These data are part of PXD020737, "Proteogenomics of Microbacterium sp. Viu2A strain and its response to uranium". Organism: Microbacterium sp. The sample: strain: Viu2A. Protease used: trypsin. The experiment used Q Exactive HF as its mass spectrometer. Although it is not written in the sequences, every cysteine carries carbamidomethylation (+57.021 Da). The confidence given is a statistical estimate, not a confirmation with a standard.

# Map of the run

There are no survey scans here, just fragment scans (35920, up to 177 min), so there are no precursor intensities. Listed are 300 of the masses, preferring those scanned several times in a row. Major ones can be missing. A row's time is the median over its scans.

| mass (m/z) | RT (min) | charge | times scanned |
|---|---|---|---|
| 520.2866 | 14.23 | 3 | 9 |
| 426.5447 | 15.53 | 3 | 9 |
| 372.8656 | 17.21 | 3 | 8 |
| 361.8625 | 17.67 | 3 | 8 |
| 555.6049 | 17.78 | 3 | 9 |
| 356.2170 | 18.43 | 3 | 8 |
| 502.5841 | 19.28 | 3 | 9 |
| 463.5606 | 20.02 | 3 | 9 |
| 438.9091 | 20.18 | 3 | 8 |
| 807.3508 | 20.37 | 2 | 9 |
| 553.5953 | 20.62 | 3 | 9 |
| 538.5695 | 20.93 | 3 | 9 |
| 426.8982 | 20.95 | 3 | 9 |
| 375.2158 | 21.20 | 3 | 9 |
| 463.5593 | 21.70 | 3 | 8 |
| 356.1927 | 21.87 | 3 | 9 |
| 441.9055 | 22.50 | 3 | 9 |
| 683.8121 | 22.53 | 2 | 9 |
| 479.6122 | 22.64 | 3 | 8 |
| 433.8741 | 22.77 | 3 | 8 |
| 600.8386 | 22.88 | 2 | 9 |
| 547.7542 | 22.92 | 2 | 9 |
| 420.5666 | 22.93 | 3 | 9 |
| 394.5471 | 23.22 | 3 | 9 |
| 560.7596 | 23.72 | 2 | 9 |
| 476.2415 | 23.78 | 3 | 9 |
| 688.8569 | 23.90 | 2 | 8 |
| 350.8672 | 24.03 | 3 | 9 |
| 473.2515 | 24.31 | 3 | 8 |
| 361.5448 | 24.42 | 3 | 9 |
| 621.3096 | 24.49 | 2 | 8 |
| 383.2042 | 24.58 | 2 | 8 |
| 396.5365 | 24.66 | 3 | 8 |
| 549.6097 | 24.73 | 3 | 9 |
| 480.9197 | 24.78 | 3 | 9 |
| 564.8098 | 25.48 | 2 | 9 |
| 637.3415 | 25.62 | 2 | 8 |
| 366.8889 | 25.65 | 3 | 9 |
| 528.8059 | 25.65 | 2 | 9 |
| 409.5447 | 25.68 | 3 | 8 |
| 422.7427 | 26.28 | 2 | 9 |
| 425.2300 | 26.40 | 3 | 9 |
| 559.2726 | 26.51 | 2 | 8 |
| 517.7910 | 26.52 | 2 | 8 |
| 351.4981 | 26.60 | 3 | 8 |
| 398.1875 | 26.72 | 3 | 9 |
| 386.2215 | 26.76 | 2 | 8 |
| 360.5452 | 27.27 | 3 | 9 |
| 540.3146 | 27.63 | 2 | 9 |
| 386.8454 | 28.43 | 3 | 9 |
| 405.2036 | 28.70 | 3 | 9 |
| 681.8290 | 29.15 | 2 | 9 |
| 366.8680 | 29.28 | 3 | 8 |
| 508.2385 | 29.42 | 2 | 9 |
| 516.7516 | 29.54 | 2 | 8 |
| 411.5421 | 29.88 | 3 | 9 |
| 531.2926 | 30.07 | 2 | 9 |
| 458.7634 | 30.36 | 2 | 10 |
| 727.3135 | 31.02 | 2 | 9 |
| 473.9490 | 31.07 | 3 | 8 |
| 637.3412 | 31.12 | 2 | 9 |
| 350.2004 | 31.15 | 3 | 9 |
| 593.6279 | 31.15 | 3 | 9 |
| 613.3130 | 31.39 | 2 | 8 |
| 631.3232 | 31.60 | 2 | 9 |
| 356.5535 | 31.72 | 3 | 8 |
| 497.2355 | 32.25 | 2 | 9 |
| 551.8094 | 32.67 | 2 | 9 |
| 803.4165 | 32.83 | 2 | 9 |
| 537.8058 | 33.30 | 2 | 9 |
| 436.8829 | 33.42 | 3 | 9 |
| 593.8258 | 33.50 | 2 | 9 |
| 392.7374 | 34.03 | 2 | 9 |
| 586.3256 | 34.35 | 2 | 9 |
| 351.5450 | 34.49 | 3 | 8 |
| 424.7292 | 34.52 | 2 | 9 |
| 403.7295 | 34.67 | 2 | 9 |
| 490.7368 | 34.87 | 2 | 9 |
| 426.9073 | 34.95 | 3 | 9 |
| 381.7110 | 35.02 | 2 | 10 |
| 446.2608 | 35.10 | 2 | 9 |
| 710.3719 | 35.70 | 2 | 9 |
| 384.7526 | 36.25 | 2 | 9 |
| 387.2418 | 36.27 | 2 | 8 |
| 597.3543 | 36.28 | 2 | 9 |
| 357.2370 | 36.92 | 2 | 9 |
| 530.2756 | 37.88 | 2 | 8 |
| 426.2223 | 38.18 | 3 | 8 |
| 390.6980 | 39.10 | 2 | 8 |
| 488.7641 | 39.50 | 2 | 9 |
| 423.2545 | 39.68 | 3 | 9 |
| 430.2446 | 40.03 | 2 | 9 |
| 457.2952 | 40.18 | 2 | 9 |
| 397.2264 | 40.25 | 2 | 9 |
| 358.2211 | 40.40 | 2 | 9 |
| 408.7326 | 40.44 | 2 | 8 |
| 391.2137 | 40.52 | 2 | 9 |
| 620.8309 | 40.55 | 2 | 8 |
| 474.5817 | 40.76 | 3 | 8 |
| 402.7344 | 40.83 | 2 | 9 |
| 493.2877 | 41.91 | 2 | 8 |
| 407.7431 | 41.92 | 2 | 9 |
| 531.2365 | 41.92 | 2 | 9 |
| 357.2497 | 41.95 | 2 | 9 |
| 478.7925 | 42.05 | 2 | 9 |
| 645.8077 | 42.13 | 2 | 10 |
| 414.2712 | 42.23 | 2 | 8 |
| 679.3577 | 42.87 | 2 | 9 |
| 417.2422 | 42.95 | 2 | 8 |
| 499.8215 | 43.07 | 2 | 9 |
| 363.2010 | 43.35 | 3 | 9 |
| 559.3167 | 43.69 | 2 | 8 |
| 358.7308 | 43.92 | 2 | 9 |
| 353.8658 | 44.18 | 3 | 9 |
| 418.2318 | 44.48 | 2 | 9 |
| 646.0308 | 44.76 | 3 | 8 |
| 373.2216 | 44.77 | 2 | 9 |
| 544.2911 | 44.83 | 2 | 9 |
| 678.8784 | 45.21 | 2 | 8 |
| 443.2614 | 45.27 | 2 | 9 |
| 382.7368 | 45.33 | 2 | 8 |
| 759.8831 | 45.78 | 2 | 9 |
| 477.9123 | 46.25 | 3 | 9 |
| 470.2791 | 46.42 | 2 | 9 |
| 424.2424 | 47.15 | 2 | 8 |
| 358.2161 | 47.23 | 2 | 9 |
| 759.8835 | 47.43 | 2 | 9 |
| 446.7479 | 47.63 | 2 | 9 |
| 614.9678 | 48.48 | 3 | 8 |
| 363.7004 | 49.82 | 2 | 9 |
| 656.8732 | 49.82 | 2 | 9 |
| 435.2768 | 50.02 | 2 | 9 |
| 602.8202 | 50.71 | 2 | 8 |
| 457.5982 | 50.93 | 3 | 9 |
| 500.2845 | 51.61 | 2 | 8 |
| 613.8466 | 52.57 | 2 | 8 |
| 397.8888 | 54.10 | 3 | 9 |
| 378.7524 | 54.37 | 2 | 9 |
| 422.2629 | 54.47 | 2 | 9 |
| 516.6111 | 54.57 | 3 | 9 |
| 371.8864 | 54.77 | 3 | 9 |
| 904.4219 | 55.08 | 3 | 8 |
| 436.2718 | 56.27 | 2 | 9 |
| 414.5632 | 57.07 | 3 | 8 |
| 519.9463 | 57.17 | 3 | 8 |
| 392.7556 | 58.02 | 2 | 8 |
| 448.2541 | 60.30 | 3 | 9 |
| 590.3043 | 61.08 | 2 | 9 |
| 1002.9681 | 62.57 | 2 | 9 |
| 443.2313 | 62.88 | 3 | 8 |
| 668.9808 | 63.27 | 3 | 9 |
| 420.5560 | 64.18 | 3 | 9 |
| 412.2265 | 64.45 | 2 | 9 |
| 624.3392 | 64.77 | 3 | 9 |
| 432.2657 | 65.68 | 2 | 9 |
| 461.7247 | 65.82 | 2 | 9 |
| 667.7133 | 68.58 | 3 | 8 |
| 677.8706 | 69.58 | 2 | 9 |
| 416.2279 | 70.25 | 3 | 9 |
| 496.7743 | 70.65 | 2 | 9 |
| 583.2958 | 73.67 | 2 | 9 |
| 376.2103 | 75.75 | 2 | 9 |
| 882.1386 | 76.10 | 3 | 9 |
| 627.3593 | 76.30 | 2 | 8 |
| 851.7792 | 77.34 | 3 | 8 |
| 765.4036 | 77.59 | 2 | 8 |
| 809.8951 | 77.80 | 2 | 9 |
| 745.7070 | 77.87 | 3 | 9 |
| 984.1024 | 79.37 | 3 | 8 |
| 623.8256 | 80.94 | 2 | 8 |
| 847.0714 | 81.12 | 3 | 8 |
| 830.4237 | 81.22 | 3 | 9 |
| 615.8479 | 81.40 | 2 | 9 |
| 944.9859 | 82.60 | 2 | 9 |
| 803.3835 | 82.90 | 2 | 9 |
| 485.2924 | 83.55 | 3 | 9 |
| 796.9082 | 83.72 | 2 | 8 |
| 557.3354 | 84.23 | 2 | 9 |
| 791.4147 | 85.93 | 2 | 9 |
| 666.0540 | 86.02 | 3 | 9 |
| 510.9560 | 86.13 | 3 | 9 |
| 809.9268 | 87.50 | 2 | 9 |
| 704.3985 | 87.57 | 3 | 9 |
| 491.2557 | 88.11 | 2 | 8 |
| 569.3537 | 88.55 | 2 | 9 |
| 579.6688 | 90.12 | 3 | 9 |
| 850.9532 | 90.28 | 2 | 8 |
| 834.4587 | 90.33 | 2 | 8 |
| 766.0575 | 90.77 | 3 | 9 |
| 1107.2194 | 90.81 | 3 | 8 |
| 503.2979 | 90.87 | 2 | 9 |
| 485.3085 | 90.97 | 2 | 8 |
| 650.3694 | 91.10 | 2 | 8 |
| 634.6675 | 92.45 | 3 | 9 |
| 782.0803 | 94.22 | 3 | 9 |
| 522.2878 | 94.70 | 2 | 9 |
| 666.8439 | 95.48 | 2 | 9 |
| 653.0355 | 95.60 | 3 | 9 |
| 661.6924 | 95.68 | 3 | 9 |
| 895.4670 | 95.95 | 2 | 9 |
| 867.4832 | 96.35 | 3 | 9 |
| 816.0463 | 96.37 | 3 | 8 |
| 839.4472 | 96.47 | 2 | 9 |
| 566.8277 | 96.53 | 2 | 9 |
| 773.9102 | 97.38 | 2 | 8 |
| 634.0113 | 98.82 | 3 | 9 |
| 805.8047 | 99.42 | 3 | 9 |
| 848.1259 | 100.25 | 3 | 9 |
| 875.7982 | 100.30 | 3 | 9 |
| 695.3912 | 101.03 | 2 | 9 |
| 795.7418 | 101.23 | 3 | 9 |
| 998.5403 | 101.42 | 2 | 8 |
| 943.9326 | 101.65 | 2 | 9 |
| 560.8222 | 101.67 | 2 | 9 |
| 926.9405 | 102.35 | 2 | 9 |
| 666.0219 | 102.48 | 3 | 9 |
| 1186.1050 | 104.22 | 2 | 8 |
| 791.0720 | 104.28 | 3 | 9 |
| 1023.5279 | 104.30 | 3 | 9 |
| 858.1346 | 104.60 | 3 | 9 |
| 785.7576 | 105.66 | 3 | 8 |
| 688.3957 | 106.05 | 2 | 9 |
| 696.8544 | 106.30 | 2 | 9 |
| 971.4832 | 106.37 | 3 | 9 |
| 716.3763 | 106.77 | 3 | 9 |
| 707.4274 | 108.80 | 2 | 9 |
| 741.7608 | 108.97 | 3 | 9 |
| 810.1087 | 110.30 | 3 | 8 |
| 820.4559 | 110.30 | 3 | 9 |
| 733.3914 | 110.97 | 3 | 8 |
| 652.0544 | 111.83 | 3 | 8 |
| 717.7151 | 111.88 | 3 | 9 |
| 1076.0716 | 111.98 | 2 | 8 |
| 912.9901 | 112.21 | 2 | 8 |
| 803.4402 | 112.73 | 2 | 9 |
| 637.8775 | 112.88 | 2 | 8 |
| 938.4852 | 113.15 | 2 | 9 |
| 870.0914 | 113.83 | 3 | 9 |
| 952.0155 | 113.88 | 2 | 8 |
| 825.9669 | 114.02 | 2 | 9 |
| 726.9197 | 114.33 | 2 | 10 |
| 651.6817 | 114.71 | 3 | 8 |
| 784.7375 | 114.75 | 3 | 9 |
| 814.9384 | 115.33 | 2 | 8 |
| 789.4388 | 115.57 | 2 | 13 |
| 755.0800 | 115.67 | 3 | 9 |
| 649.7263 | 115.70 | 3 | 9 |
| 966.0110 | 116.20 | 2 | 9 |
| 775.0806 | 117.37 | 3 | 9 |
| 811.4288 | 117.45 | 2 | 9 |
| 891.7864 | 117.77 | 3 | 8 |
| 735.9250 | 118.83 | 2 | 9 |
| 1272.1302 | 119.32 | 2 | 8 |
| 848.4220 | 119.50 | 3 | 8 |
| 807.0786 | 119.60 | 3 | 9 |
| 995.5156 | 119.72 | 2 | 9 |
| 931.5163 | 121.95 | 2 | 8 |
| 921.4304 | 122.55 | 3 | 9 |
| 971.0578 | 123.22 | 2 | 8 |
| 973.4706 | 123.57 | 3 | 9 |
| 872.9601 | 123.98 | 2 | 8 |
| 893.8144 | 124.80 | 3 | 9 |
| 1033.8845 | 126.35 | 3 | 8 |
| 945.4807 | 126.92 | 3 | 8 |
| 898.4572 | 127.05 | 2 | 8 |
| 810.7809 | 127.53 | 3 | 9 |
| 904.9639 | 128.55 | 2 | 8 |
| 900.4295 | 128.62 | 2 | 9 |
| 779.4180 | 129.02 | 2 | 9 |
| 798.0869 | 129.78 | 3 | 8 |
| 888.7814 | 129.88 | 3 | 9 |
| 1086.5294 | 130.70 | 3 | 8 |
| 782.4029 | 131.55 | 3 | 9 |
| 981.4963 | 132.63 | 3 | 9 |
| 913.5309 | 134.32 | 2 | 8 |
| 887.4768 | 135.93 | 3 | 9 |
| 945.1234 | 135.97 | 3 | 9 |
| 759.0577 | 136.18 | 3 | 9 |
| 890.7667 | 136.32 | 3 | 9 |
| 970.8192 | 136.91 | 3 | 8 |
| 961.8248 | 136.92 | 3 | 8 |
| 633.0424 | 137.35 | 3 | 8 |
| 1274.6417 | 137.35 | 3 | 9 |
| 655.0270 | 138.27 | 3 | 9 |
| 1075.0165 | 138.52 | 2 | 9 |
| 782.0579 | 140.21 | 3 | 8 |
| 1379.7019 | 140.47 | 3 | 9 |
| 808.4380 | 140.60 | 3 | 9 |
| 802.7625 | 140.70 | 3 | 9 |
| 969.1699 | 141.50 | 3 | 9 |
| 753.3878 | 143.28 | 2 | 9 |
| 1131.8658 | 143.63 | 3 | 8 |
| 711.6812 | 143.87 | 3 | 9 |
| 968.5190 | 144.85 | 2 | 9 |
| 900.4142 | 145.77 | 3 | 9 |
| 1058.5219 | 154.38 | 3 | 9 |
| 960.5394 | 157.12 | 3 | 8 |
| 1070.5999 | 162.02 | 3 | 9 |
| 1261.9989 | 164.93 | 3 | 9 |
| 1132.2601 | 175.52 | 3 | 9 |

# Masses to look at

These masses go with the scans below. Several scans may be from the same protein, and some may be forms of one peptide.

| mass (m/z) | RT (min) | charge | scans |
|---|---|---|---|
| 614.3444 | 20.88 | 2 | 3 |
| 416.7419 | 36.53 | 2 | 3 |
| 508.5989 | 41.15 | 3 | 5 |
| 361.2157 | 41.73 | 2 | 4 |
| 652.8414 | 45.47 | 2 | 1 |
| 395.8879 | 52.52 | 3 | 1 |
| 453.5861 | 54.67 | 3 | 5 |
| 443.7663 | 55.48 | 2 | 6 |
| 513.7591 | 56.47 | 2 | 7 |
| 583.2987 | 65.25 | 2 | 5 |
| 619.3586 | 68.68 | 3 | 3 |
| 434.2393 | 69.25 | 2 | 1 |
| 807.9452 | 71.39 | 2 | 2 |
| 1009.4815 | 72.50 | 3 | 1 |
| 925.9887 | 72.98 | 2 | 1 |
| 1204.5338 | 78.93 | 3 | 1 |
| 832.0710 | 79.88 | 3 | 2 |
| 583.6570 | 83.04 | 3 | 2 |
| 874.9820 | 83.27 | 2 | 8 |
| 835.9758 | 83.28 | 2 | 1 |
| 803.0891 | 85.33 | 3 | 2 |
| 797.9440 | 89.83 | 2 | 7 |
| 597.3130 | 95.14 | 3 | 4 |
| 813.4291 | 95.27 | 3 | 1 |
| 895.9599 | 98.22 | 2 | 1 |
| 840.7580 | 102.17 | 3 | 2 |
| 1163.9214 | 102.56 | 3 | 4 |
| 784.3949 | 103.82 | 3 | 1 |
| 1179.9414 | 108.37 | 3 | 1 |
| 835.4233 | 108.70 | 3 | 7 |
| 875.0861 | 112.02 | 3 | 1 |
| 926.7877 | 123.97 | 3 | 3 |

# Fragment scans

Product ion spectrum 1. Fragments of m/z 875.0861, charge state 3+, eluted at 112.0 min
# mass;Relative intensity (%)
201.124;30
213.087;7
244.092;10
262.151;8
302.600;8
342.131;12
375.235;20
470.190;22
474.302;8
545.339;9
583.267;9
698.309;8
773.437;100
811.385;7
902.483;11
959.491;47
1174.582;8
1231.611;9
Likeliest peptide: DLPDEQIVYMSTGSQGEPMAVLSR [0.90]
From: Ribonuclease J (rnj, A0A4Y4BDZ1, Microbacterium maritypicum)
Annotated peaks: 201.124 a2; 213.087 internal PD; 262.151 y2; 342.131 internal PDE; 375.235 y3; 470.190 internal PDEQ; 474.302 y4; 545.339 y5; 698.309 b6; 773.437 y7; 811.385 b7; 902.483 y8; 959.491 y9; 1174.582 y11; 1231.611 y12

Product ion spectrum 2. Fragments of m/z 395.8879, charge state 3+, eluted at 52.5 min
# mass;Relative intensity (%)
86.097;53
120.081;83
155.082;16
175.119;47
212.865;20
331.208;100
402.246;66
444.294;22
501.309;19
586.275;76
Likeliest peptide: ARGWDVVGVAR [0.90]
From: SDR family oxidoreductase (NMQ05_11115, A0ACD4B2B6, Microbacterium maritypicum)
Annotated peaks: 175.119 y1; 402.246 y4; 501.309 y5; 586.275 b5

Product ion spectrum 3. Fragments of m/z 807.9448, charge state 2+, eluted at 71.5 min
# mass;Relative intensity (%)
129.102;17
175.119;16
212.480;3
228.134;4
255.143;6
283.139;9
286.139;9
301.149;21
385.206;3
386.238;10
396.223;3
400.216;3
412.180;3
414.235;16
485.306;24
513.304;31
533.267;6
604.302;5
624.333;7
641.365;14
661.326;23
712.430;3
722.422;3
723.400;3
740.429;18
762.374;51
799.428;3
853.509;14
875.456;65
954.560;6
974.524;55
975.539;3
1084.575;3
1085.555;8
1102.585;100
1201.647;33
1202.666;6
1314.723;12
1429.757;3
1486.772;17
Likeliest peptide: KGDLVQVITGATQER [0.99]
From: 50S ribosomal protein L24 (rplX, A0ACD4B493, Microbacterium maritypicum)
Annotated peaks: 175.119 y1; 228.134 internal VQ; 283.139 b3-H2O; 286.139 internal GDL; 301.149 b3; 385.206 internal GDLV; 386.238 a4; 396.223 b4-H2O; 414.235 b4; 485.306 a5; 513.304 b5; 533.267 y4; 604.302 y5; 624.333 b6-NH3; 641.365 b6; 661.326 y6; 712.430 a7; 722.422 b7-H2O; 723.400 b7-NH3; 740.429 b7; 762.374 y7; 799.428 precursor-NH3^2+; 853.509 b8; 875.456 y8; 954.560 b9; 974.524 y9; 1084.575 y10-H2O; 1085.555 y10-NH3; 1102.585 y10; 1201.647 y11; 1314.723 y12; 1429.757 y13; 1486.772 y14

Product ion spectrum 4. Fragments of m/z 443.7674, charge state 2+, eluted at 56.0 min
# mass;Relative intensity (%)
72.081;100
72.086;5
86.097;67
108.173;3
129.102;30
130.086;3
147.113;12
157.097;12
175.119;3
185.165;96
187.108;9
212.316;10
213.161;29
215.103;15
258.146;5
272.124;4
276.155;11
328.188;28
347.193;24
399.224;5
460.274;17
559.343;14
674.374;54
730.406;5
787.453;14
Likeliest peptide: VLDVLAEK [0.99]
From: 50S ribosomal protein L24 (rplX, A0ACD4B493, Microbacterium maritypicum)
Annotated peaks: 72.081 imm. V; 86.097 imm. L/I; 129.102 y1-H2O; 130.086 y1-NH3; 147.113 y1; 185.165 a2; 187.108 internal DV-CO; 213.161 b2; 215.103 internal DV; 258.146 y2-H2O; 276.155 y2; 328.188 b3; 347.193 y3; 399.224 internal DVLA; 460.274 y4; 559.343 y5; 674.374 y6; 787.453 y7

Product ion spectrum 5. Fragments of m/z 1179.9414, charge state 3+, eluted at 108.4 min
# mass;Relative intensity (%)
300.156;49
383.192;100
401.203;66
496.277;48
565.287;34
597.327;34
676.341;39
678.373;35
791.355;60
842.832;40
Likeliest peptide: GELTLTVASPIEVAVEENQVLVSRPDDERESR [0.60]
From: Large ribosomal subunit protein uL6 (rplF, A0AAD3X3L4, Microbacterium maritypicum), if the peptide is right
Annotated peaks: 300.156 b3; 383.192 b4-H2O; 401.203 b4; 496.277 b5-H2O; 597.327 b6-H2O; 676.341 y5; 791.355 y6

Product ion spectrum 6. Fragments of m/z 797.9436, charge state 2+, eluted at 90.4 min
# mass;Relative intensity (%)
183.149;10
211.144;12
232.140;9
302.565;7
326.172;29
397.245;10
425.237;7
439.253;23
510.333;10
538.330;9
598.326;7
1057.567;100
Likeliest peptide: LPIDVPAGVTVSVDGR [0.90]
From: Large ribosomal subunit protein uL6 (rplF, A0AAD3X3L4, Microbacterium maritypicum)
Annotated peaks: 183.149 a2; 211.144 b2; 232.140 y2; 326.172 internal PID; 425.237 internal PIDV; 439.253 b4; 538.330 b5; 1057.567 y11

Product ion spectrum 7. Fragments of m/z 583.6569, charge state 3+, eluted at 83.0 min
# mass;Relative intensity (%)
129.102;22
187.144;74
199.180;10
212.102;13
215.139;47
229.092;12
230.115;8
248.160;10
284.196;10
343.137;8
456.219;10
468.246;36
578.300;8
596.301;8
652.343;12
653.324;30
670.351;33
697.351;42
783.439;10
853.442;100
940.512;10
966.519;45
Likeliest peptide: TLINNNIIGVTQGYTK [0.99]
From: Large ribosomal subunit protein uL6 (rplF, A0AAD3X3L4, Microbacterium maritypicum)
Annotated peaks: 129.102 y1-H2O; 187.144 a2; 212.102 internal TQ-H2O; 215.139 b2; 229.092 internal NN; 230.115 internal TQ; 248.160 y2; 284.196 internal IIG; 343.137 internal NNN; 456.219 internal INNN; 468.246 y4; 578.300 y5-H2O; 596.301 y5; 652.343 b6-H2O; 653.324 b6-NH3; 670.351 b6; 697.351 y6; 783.439 b7; 853.442 y8; 966.519 y9

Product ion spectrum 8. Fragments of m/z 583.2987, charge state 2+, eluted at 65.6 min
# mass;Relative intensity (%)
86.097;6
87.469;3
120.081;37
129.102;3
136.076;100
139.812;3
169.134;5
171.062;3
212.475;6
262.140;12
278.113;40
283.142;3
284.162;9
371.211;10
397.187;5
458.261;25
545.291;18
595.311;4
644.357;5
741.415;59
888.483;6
Likeliest peptide: GGYFPVSPVDK [0.99]
From: Type I glutamate--ammonia ligase (glnA, A0ACD4BAB0, Microbacterium maritypicum)
Annotated peaks: 120.081 imm. F; 129.102 y1-H2O; 136.076 imm. Y; 262.140 y2; 278.113 b3; 284.162 internal PVS; 371.211 y7^2+; 458.261 y4; 545.291 y5; 595.311 internal PVSPVD; 644.357 y6; 741.415 y7; 888.483 y8

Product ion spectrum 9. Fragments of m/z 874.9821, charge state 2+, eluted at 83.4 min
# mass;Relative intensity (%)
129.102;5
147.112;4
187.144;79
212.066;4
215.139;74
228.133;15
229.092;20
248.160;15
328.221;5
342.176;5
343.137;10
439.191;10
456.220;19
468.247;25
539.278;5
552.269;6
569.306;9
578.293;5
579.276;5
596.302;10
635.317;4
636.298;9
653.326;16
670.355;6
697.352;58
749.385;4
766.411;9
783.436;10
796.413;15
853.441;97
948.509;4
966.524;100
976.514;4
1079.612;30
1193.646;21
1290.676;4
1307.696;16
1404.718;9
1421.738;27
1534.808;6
Same neutral mass as scan 7, at another charge and at about the same time. Shared peaks include scan 7's b6, b7, y2, y4, y5, y6, y8 and y9.
Likeliest peptide: TLINNNIIGVTQGYTK [0.99]
From: Large ribosomal subunit protein uL6 (rplF, A0AAD3X3L4, Microbacterium maritypicum)
Annotated peaks: 129.102 y1-H2O; 147.112 y1; 187.144 a2; 215.139 b2; 228.133 internal IN; 229.092 internal NN; 248.160 y2; 328.221 b3; 342.176 internal INN; 343.137 internal NNN; 456.220 internal INNN; 468.247 y4; 539.278 b5-NH3; 578.293 y5-H2O; 579.276 y5-NH3; 596.302 y5; 653.326 b6-NH3; 670.355 b6; 697.352 y6; 766.411 b7-NH3; 783.436 b7; 796.413 y7; 853.441 y8; 948.509 y9-H2O; 966.524 y9; 1079.612 y10; 1193.646 y11; 1290.676 y12-NH3; 1307.696 y12; 1404.718 y13-NH3; 1421.738 y13; 1534.808 y14

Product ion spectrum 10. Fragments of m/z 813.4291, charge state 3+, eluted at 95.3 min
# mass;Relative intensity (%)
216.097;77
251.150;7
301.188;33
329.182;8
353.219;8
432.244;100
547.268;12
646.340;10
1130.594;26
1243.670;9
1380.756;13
Likeliest peptide: TGGIETVEASIHISNVALVDPSTK [0.90]
From: 50S ribosomal protein L24 (rplX, A0ACD4B493, Microbacterium maritypicum)
Annotated peaks: 216.097 b3; 251.150 internal IH; 301.188 a4; 329.182 b4; 432.244 y4; 547.268 y5; 646.340 y6; 1130.594 y11; 1243.670 y12; 1380.756 y13

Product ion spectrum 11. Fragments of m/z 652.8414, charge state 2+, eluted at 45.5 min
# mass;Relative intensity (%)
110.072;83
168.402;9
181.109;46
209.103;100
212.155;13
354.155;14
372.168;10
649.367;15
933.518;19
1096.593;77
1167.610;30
Likeliest peptide: HAYANVPLYTR [0.90]
From: Phenylacetate-coenzyme A ligase (MLI01_12730, A0A4Y4B3Q9, Microbacterium maritypicum)
Annotated peaks: 110.072 imm. H; 181.109 a2; 209.103 b2; 354.155 b3-H2O; 372.168 b3; 649.367 y5; 933.518 y8; 1096.593 y9; 1167.610 y10

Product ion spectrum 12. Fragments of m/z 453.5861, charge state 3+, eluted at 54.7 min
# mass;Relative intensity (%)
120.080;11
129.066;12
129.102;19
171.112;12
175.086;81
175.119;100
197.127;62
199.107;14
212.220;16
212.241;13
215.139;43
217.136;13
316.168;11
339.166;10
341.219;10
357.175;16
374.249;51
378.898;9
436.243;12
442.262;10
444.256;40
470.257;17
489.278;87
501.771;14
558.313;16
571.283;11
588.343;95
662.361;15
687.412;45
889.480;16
Likeliest peptide: LVAGEKVWETAR [0.65] or ELLDQRIESVR at M+1 [0.20]
Different peptides fit this precursor.
From: Alkaline phosphatase family protein (MTE01_28180, A0A4Y3QQC6, Microbacterium testaceum), if the peptide is right
Annotated peaks, assuming the first: 175.119 y1; 341.219 b4; 436.243 y7-H2O^2+; 442.262 b8^2+; 470.257 b5; 889.480 y7

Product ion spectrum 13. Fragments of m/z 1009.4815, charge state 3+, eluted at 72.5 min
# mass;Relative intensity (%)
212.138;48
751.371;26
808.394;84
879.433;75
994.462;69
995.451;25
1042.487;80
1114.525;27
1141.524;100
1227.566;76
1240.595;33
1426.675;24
Likeliest peptide: AAAADGHADTIFVTSTAAQNAYAGGAGYNAAK [0.90]
From: SDR family oxidoreductase (NMQ05_11115, A0ACD4B2B6, Microbacterium maritypicum)
Annotated peaks: 751.371 y8; 808.394 y9; 879.433 y10; 994.462 b11; 1042.487 y11; 1141.524 b12; 1227.566 y13; 1240.595 b13; 1426.675 y15

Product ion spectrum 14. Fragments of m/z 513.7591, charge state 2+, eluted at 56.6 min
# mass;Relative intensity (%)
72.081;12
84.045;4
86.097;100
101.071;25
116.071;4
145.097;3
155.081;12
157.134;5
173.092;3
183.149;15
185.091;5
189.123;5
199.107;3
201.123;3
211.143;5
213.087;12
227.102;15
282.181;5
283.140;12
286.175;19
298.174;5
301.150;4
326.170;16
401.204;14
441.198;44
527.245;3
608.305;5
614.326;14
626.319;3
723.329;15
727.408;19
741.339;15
Likeliest peptide: ATQPEVDPIG [0.99]
From: ABC transporter substrate-binding protein (F6W70_15615, A0A4Y4B383, Microbacterium maritypicum)
Annotated peaks: 72.081 imm. V; 84.045 imm. E-H2O; 86.097 imm. L/I; 101.071 imm. Q; 145.097 a2; 155.081 b2-H2O; 173.092 b2; 183.149 internal PI-CO; 185.091 internal DP-CO; 189.123 y2; 199.107 internal PE-CO; 211.143 internal PI; 213.087 internal DP; 227.102 internal PE; 283.140 b3-H2O; 286.175 y3; 301.150 b3; 326.170 internal PEV; 401.204 y4; 441.198 internal PEVD; 527.245 b5; 608.305 b6-H2O; 626.319 b6; 723.329 b7-H2O; 741.339 b7

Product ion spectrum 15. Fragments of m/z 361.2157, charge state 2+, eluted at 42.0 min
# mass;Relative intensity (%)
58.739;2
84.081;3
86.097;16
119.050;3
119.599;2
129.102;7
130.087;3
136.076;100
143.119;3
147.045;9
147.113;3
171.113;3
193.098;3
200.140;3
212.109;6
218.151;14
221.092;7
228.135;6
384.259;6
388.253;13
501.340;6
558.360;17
Likeliest peptide: YGIGLAK [0.99]
From: ABC transporter substrate-binding protein (F6W70_15615, A0A4Y4B383, Microbacterium maritypicum)
Annotated peaks: 84.081 imm. K-NH3; 86.097 imm. L/I; 129.102 y1-H2O; 130.087 y1-NH3; 136.076 imm. Y; 143.119 internal GI-CO; 147.113 y1; 171.113 internal GI; 193.098 a2; 200.140 y2-H2O; 218.151 y2; 221.092 b2; 228.135 internal GIG; 388.253 y4; 501.340 y5; 558.360 y6

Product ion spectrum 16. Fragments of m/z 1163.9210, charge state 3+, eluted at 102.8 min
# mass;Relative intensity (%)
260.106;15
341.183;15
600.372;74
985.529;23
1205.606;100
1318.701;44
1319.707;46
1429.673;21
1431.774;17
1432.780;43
Likeliest peptide: CVEDLKNGQVDAVTTDEAILIGYAAQDPDKLK [0.60]
From: ABC transporter substrate-binding protein (F6W70_15615, A0A4Y4B383, Microbacterium maritypicum), if the peptide is right
Annotated peaks: 260.106 b2; 341.183 internal PDK; 600.372 y5; 985.529 y9; 1205.606 y11; 1318.701 y12; 1319.707 y12 M+1; 1431.774 y13

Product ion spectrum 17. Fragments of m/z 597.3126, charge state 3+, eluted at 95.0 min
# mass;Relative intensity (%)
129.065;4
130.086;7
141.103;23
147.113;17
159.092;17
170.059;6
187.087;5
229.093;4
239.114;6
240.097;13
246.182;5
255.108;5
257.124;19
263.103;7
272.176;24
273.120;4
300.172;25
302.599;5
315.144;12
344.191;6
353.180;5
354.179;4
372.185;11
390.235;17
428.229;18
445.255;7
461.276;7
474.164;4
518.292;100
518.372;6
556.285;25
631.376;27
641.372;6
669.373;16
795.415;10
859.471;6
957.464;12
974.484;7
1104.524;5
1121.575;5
Likeliest peptide: IWQQIFDNNLGASGVK [0.99]
From: ABC transporter substrate-binding protein (F6W70_15615, A0A4Y4B383, Microbacterium maritypicum)
Annotated peaks: 129.065 internal GA; 130.086 y1-NH3; 147.113 y1; 159.092 imm. W; 229.093 internal NN; 246.182 y2; 257.124 internal QQ; 263.103 internal FD; 272.176 a2; 273.120 internal GASG; 300.172 b2; 315.144 internal WQ; 390.235 y4; 428.229 b3; 461.276 y5; 518.292 y6; 556.285 b4; 631.376 y7; 669.373 b5; 859.471 y9; 957.464 y10-NH3; 974.484 y10; 1104.524 y11-NH3; 1121.575 y11

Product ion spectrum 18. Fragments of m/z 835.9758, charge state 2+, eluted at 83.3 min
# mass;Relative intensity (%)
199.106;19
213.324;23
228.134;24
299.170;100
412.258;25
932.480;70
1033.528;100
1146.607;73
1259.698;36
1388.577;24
Likeliest peptide: INAILITSGSVAEQVR [0.90]
From: Uroporphyrinogen-III synthase (NMQ05_16295, A0ACD4B4N8, Microbacterium maritypicum)
Annotated peaks: 228.134 b2; 299.170 b3; 412.258 b4; 932.480 y9; 1033.528 y10; 1146.607 y11; 1259.698 y12

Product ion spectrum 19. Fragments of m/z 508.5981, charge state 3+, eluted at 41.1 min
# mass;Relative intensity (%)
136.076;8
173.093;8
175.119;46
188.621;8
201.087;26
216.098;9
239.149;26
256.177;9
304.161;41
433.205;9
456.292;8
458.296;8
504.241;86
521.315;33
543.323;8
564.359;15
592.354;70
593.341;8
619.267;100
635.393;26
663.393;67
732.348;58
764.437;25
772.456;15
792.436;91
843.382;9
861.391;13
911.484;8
Likeliest peptide: VRPPAAAELDAEER [0.99]
From: Phenylacetate-coenzyme A ligase (MLI01_12730, A0A4Y4B3Q9, Microbacterium maritypicum)
Annotated peaks: 173.093 internal AE-CO; 175.119 y1; 201.087 internal AE; 239.149 b2-NH3; 256.177 b2; 304.161 y2; 433.205 y3; 504.241 y4; 521.315 b5; 564.359 a6; 592.354 b6; 619.267 y5; 663.393 b7; 732.348 y6; 764.437 a8; 792.436 b8; 843.382 y7-H2O; 861.391 y7

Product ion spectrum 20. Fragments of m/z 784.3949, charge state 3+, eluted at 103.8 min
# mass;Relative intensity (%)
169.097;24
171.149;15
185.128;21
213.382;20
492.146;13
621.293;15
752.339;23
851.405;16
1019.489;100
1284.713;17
Likeliest peptide: VVDTVFAEADVSVPAVMSSSAGGR [0.60]
From: Putative phenylacetic acid degradation protein PaaC/phenylacetate-CoA oxygenase, PaaI subunit (MLI01_12830, A0A4Y4B3R9, Microbacterium maritypicum), if the peptide is right
Annotated peaks: 169.097 internal PA; 171.149 a2; 621.293 y7; 752.339 y8; 851.405 y9; 1019.489 y11

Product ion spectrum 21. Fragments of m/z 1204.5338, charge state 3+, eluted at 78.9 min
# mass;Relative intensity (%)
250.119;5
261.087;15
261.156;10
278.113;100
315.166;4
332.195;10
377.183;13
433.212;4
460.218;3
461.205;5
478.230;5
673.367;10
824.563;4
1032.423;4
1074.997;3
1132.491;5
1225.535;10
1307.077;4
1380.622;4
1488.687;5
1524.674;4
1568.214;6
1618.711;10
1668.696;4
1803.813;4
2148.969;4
Likeliest peptide: YNVTSNSSFYSVDSEEGAWNTGREEEGGNLANK [0.60]
From: Type I glutamate--ammonia ligase (glnA, A0ACD4BAB0, Microbacterium maritypicum), if the peptide is right
Annotated peaks: 250.119 a2; 261.087 b2-NH3; 261.156 y2; 278.113 b2; 315.166 y3-NH3; 332.195 y3; 377.183 b3; 460.218 b4-H2O; 461.205 b4-NH3; 478.230 b4; 673.367 y7

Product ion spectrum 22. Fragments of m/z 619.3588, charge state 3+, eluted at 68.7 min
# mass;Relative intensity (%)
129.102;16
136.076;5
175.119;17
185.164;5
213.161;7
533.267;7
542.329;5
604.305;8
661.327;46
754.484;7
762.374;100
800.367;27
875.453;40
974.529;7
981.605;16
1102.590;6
Against scan 3, this peptide measures about 241.18 Da heavier. The peaks in common include scan 3's y1, y4, y5, y6, y7, y8, y9 and y10. Shifted by that mass: that scan's b3 to 542.329 (b5 here), b5 to 754.484 (b7 here), b7 to 981.605 (b9 here).
Likeliest peptide: IKKGDLVQVITGATQER [0.98]
From: 50S ribosomal protein L24 (rplX, A0ACD4B493, Microbacterium maritypicum)
Annotated peaks: 175.119 y1; 185.164 internal LV-CO; 213.161 internal LV; 533.267 y4; 542.329 b5; 604.305 y5; 661.327 y6; 754.484 b7; 762.374 y7; 875.453 y8; 974.529 y9; 981.605 b9; 1102.590 y10

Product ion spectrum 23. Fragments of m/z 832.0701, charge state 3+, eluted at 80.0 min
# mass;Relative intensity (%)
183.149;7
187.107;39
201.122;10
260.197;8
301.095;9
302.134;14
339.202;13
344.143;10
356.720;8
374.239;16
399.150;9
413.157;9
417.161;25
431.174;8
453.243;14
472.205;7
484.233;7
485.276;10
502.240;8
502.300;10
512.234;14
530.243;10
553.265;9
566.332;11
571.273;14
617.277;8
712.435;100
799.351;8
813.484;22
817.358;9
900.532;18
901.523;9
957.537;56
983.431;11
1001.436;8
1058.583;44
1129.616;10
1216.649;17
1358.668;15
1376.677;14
Likeliest peptide: SVDDLSAETTVCSATGSTPIQNIK [0.99]
From: ABC transporter substrate-binding protein (F6W70_15615, A0A4Y4B383, Microbacterium maritypicum)
Annotated peaks: 187.107 b2; 201.122 internal LS; 260.197 y2; 302.134 b3; 339.202 internal PIQ; 344.143 internal DDL; 356.720 y6^2+; 374.239 y3; 399.150 b4-H2O; 417.161 b4; 431.174 internal DDLS; 453.243 internal PIQN; 485.276 y4-NH3; 502.300 y4; 512.234 b5-H2O; 530.243 b5; 566.332 internal PIQNI; 617.277 b6; 712.435 y6; 799.351 b8-H2O; 813.484 y7; 817.358 b8; 957.537 y9; 1001.436 b10-H2O; 1058.583 y10; 1129.616 y11; 1216.649 y12; 1358.668 y13-H2O; 1376.677 y13

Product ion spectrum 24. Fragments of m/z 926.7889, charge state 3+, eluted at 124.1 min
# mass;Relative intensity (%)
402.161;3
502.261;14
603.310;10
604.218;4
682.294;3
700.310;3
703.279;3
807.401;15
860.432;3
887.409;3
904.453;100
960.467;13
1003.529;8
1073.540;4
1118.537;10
Likeliest peptide: LGEEGVDLFLVDSTNADVPGFTPTER [0.90]
From: Ribonuclease J (rnj, A0A4Y4BDZ1, Microbacterium maritypicum)
Annotated peaks: 402.161 internal TNAD; 502.261 y4; 603.310 y5; 682.294 b7-H2O; 700.310 b7; 807.401 y7; 904.453 y8; 960.467 b9; 1003.529 y9; 1073.540 b10; 1118.537 y10

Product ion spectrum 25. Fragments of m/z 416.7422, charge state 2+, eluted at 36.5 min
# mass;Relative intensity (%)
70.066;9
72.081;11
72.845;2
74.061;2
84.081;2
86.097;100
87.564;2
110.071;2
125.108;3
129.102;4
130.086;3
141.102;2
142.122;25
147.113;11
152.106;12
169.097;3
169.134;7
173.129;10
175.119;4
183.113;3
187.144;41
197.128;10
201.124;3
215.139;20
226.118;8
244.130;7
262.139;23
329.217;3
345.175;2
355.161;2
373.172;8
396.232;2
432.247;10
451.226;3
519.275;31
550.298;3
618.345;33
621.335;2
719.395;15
Likeliest peptide: LTVSGIDK [0.99]
From: Large ribosomal subunit protein uL6 (rplF, A0AAD3X3L4, Microbacterium maritypicum)
Annotated peaks: 72.081 imm. V; 74.061 imm. T; 84.081 imm. K-NH3; 86.097 imm. L/I; 129.102 y1-H2O; 130.086 y1-NH3; 147.113 y1; 173.129 internal TV-CO; 183.113 internal TV-H2O; 187.144 a2; 197.128 b2-H2O; 201.124 internal TV; 215.139 b2; 244.130 y2-H2O; 262.139 y2; 345.175 internal TVSG; 373.172 internal SGID; 432.247 y4; 519.275 y5; 618.345 y6; 719.395 y7

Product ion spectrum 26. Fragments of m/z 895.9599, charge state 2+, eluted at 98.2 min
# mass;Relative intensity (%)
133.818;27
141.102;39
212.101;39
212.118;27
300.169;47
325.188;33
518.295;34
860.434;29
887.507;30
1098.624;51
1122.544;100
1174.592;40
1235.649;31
Likeliest peptide: IWQQIFDN[Deamidated]NLGASGVK [0.45] or IWQQIFDNN[Deamidated]LGASGVK [0.40]
Localization is not certain.
From: ABC transporter substrate-binding protein (F6W70_15615, A0A4Y4B383, Microbacterium maritypicum)
Annotated peaks, assuming the first: 300.169 b2; 518.295 y6; 860.434 y9; 1122.544 y11; 1235.649 y12

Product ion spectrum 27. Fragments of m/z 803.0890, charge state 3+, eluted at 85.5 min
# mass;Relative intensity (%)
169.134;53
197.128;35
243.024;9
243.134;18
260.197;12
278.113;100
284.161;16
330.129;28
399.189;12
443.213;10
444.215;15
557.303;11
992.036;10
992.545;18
Likeliest peptide: GGYFPVSPVDKTADLRDDITLK [0.60]
From: Type I glutamate--ammonia ligase (glnA, A0ACD4BAB0, Microbacterium maritypicum), if the peptide is right
Annotated peaks: 260.197 y2; 278.113 b3; 284.161 internal PVS; 399.189 internal SPVD; 992.036 y18^2+; 992.545 y18^2+ M+1

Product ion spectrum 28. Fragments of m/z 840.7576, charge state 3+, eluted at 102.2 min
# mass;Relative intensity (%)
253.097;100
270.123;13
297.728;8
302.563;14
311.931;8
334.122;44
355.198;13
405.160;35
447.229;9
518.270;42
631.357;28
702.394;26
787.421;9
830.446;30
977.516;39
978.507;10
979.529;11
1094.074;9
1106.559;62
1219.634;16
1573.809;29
Likeliest peptide: WM[Oxidation]AASLGVDPEKIEFQAIASANR [0.98]
From: ABC transporter substrate-binding protein (F6W70_15615, A0A4Y4B383, Microbacterium maritypicum)
Annotated peaks: 270.123 b2-CH4SO; 334.122 b2; 355.198 internal PEK; 405.160 b3; 447.229 y4; 518.270 y5; 631.357 y6; 702.394 y7; 787.421 y14^2+; 830.446 y8; 977.516 y9; 979.529 y18^2+; 1094.074 y21^2+; 1106.559 y10; 1219.634 y11; 1573.809 y14

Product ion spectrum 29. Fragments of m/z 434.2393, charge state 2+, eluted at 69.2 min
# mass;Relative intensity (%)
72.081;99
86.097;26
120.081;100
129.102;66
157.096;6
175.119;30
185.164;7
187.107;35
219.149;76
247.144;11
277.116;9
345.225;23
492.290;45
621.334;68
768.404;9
Likeliest peptide: VFEFAVR [0.99]
From: Sugar phosphate nucleotidyltransferase (NMQ05_06225, A0ACD4B9V6, Microbacterium maritypicum)
Annotated peaks: 72.081 imm. V; 120.081 imm. F; 175.119 y1; 219.149 a2; 247.144 b2; 277.116 internal FE; 345.225 y3; 492.290 y4; 621.334 y5; 768.404 y6

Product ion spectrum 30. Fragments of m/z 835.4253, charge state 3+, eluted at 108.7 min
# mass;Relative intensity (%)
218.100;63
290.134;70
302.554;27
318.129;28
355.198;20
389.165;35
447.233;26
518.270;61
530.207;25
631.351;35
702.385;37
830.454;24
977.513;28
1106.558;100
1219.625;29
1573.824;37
Against scan 28, this peptide measures about 16.00 Da lighter. Shared peaks include scan 28's y5, y6, y7, y8, y9, y10, y11 and y14. Moved by the same mass: that scan's b2 to 318.129, b3 to 389.165.
Likeliest peptide: WMAASLGVDPEKIEFQAIASANR [0.99]
From: ABC transporter substrate-binding protein (F6W70_15615, A0A4Y4B383, Microbacterium maritypicum)
Annotated peaks: 290.134 a2; 318.129 b2; 355.198 internal PEK; 389.165 b3; 447.233 y4; 518.270 y5; 631.351 y6; 702.385 y7; 830.454 y8; 977.513 y9; 1106.558 y10; 1219.625 y11; 1573.824 y14

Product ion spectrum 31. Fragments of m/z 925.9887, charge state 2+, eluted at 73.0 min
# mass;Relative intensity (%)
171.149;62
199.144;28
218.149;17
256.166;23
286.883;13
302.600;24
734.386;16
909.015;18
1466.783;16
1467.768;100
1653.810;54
Likeliest peptide: VVGEPFSEERYGIGLAK [0.90]
From: ABC transporter substrate-binding protein (F6W70_15615, A0A4Y4B383, Microbacterium maritypicum)
Annotated peaks: 171.149 a2; 199.144 b2; 218.149 y2; 256.166 b3; 1466.783 y13

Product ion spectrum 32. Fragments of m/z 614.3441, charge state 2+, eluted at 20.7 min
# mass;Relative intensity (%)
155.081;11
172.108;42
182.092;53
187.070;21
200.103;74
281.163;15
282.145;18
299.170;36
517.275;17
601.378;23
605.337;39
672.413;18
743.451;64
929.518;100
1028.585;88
Likeliest peptide: QAVGEAAANIRK [0.90]
From: Large ribosomal subunit protein uL6 (rplF, A0AAD3X3L4, Microbacterium maritypicum)
Annotated peaks: 172.108 a2; 182.092 b2-H2O; 187.070 internal GE; 200.103 b2; 281.163 b3-H2O; 282.145 b3-NH3; 299.170 b3; 601.378 y5; 605.337 precursor-H2O^2+; 672.413 y6; 743.451 y7; 929.518 y9; 1028.585 y10

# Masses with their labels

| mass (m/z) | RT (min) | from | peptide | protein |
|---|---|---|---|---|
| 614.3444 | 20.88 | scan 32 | QAVGEAAANIRK | rplF |
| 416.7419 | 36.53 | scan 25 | LTVSGIDK | rplF |
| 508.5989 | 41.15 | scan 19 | VRPPAAAELDAEER | Phenylacetate-coenzyme A ligase (A0A4Y4B3Q9) |
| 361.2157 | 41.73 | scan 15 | YGIGLAK | ABC transporter substrate-binding protein (A0A4Y4B383) |
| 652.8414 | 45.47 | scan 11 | HAYANVPLYTR | Phenylacetate-coenzyme A ligase (A0A4Y4B3Q9) |
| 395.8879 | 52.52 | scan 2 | ARGWDVVGVAR | SDR family oxidoreductase (A0ACD4B2B6) |
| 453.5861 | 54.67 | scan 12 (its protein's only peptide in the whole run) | LVAGEKVWETAR (uncertain) | Alkaline phosphatase family protein (A0A4Y3QQC6), if the peptide is right (rests on one peptide) |
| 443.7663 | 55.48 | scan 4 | VLDVLAEK | rplX |
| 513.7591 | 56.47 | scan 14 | ATQPEVDPIG | ABC transporter substrate-binding protein (A0A4Y4B383) |
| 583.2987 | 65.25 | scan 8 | GGYFPVSPVDK | glnA |
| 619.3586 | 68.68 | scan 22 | IKKGDLVQVITGATQER | rplX |
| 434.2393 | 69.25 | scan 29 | VFEFAVR | Sugar phosphate nucleotidyltransferase (A0ACD4B9V6) |
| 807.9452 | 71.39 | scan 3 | KGDLVQVITGATQER | rplX |
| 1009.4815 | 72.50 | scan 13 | AAAADGHADTIFVTSTAAQNAYAGGAGYNAAK | SDR family oxidoreductase (A0ACD4B2B6) |
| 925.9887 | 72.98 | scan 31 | VVGEPFSEERYGIGLAK | ABC transporter substrate-binding protein (A0A4Y4B383) |
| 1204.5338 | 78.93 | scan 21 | YNVTSNSSFYSVDSEEGAWNTGREEEGGNLANK (uncertain) | glnA, if the peptide is right |
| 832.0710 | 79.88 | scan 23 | SVDDLSAETTVCSATGSTPIQNIK | ABC transporter substrate-binding protein (A0A4Y4B383) |
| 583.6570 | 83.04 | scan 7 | TLINNNIIGVTQGYTK | rplF |
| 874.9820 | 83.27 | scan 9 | TLINNNIIGVTQGYTK | rplF |
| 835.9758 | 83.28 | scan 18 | INAILITSGSVAEQVR | Uroporphyrinogen-III synthase (A0ACD4B4N8) |
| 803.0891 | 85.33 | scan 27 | GGYFPVSPVDKTADLRDDITLK (uncertain) | glnA, if the peptide is right |
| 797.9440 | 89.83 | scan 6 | LPIDVPAGVTVSVDGR | rplF |
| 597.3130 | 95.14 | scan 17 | IWQQIFDNNLGASGVK | ABC transporter substrate-binding protein (A0A4Y4B383) |
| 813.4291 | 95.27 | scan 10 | TGGIETVEASIHISNVALVDPSTK | rplX |
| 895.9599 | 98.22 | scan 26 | IWQQIFDN[Deamidated]NLGASGVK (site uncertain) | ABC transporter substrate-binding protein (A0A4Y4B383) |
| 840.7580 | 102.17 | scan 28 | WM[Oxidation]AASLGVDPEKIEFQAIASANR | ABC transporter substrate-binding protein (A0A4Y4B383) |
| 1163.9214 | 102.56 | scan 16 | CVEDLKNGQVDAVTTDEAILIGYAAQDPDKLK (uncertain) | ABC transporter substrate-binding protein (A0A4Y4B383), if the peptide is right |
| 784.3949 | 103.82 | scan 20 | VVDTVFAEADVSVPAVMSSSAGGR (uncertain) | Putative phenylacetic acid degradation protein PaaC/phenylacetate-CoA oxygenase, PaaI subunit (A0A4Y4B3R9), if the peptide is right |
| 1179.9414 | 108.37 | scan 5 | GELTLTVASPIEVAVEENQVLVSRPDDERESR (uncertain) | rplF, if the peptide is right |
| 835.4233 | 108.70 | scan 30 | WMAASLGVDPEKIEFQAIASANR | ABC transporter substrate-binding protein (A0A4Y4B383) |
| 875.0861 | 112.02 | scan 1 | DLPDEQIVYMSTGSQGEPMAVLSR | rnj |
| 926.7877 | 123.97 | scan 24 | LGEEGVDLFLVDSTNADVPGFTPTER | rnj |

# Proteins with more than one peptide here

- Scans 1 and 24: 2 peptides of Ribonuclease J (rnj, A0A4Y4BDZ1, Microbacterium maritypicum). These scans cover residues 191-216 and 294-317 of its 558 residues.
- Scans 2 and 13: 2 peptides of SDR family oxidoreductase (NMQ05_11115, A0ACD4B2B6, Microbacterium maritypicum). These scans cover residues 25-35 and 124-155 of its 260 residues.
- Scans 3, 4, 10 and 22: 4 peptides of 50S ribosomal protein L24 (rplX, A0ACD4B493, Microbacterium maritypicum). These scans cover residues 4-20, 30-37 and 63-86 of its 119 residues.
- Scans 6, 7, 9, 25 and 32: 4 peptides of Large ribosomal subunit protein uL6 (rplF, A0AAD3X3L4, Microbacterium maritypicum). These scans cover residues 7-22, 70-85 and 131-150 of its 178 residues. Scan 5 may belong here too.
- Scans 11 and 19: 2 peptides of Phenylacetate-coenzyme A ligase (MLI01_12730, A0A4Y4B3Q9, Microbacterium maritypicum). These scans cover residues 11-24 and 44-54 of its 441 residues.
- Scans 14, 15, 17, 23, 26, 28, 30 and 31: 6 peptides of ABC transporter substrate-binding protein (F6W70_15615, A0A4Y4B383, Microbacterium maritypicum). These scans cover residues 102-124, 173-196, 245-261 and 280-305 of its 305 residues. Scan 16 may belong here too.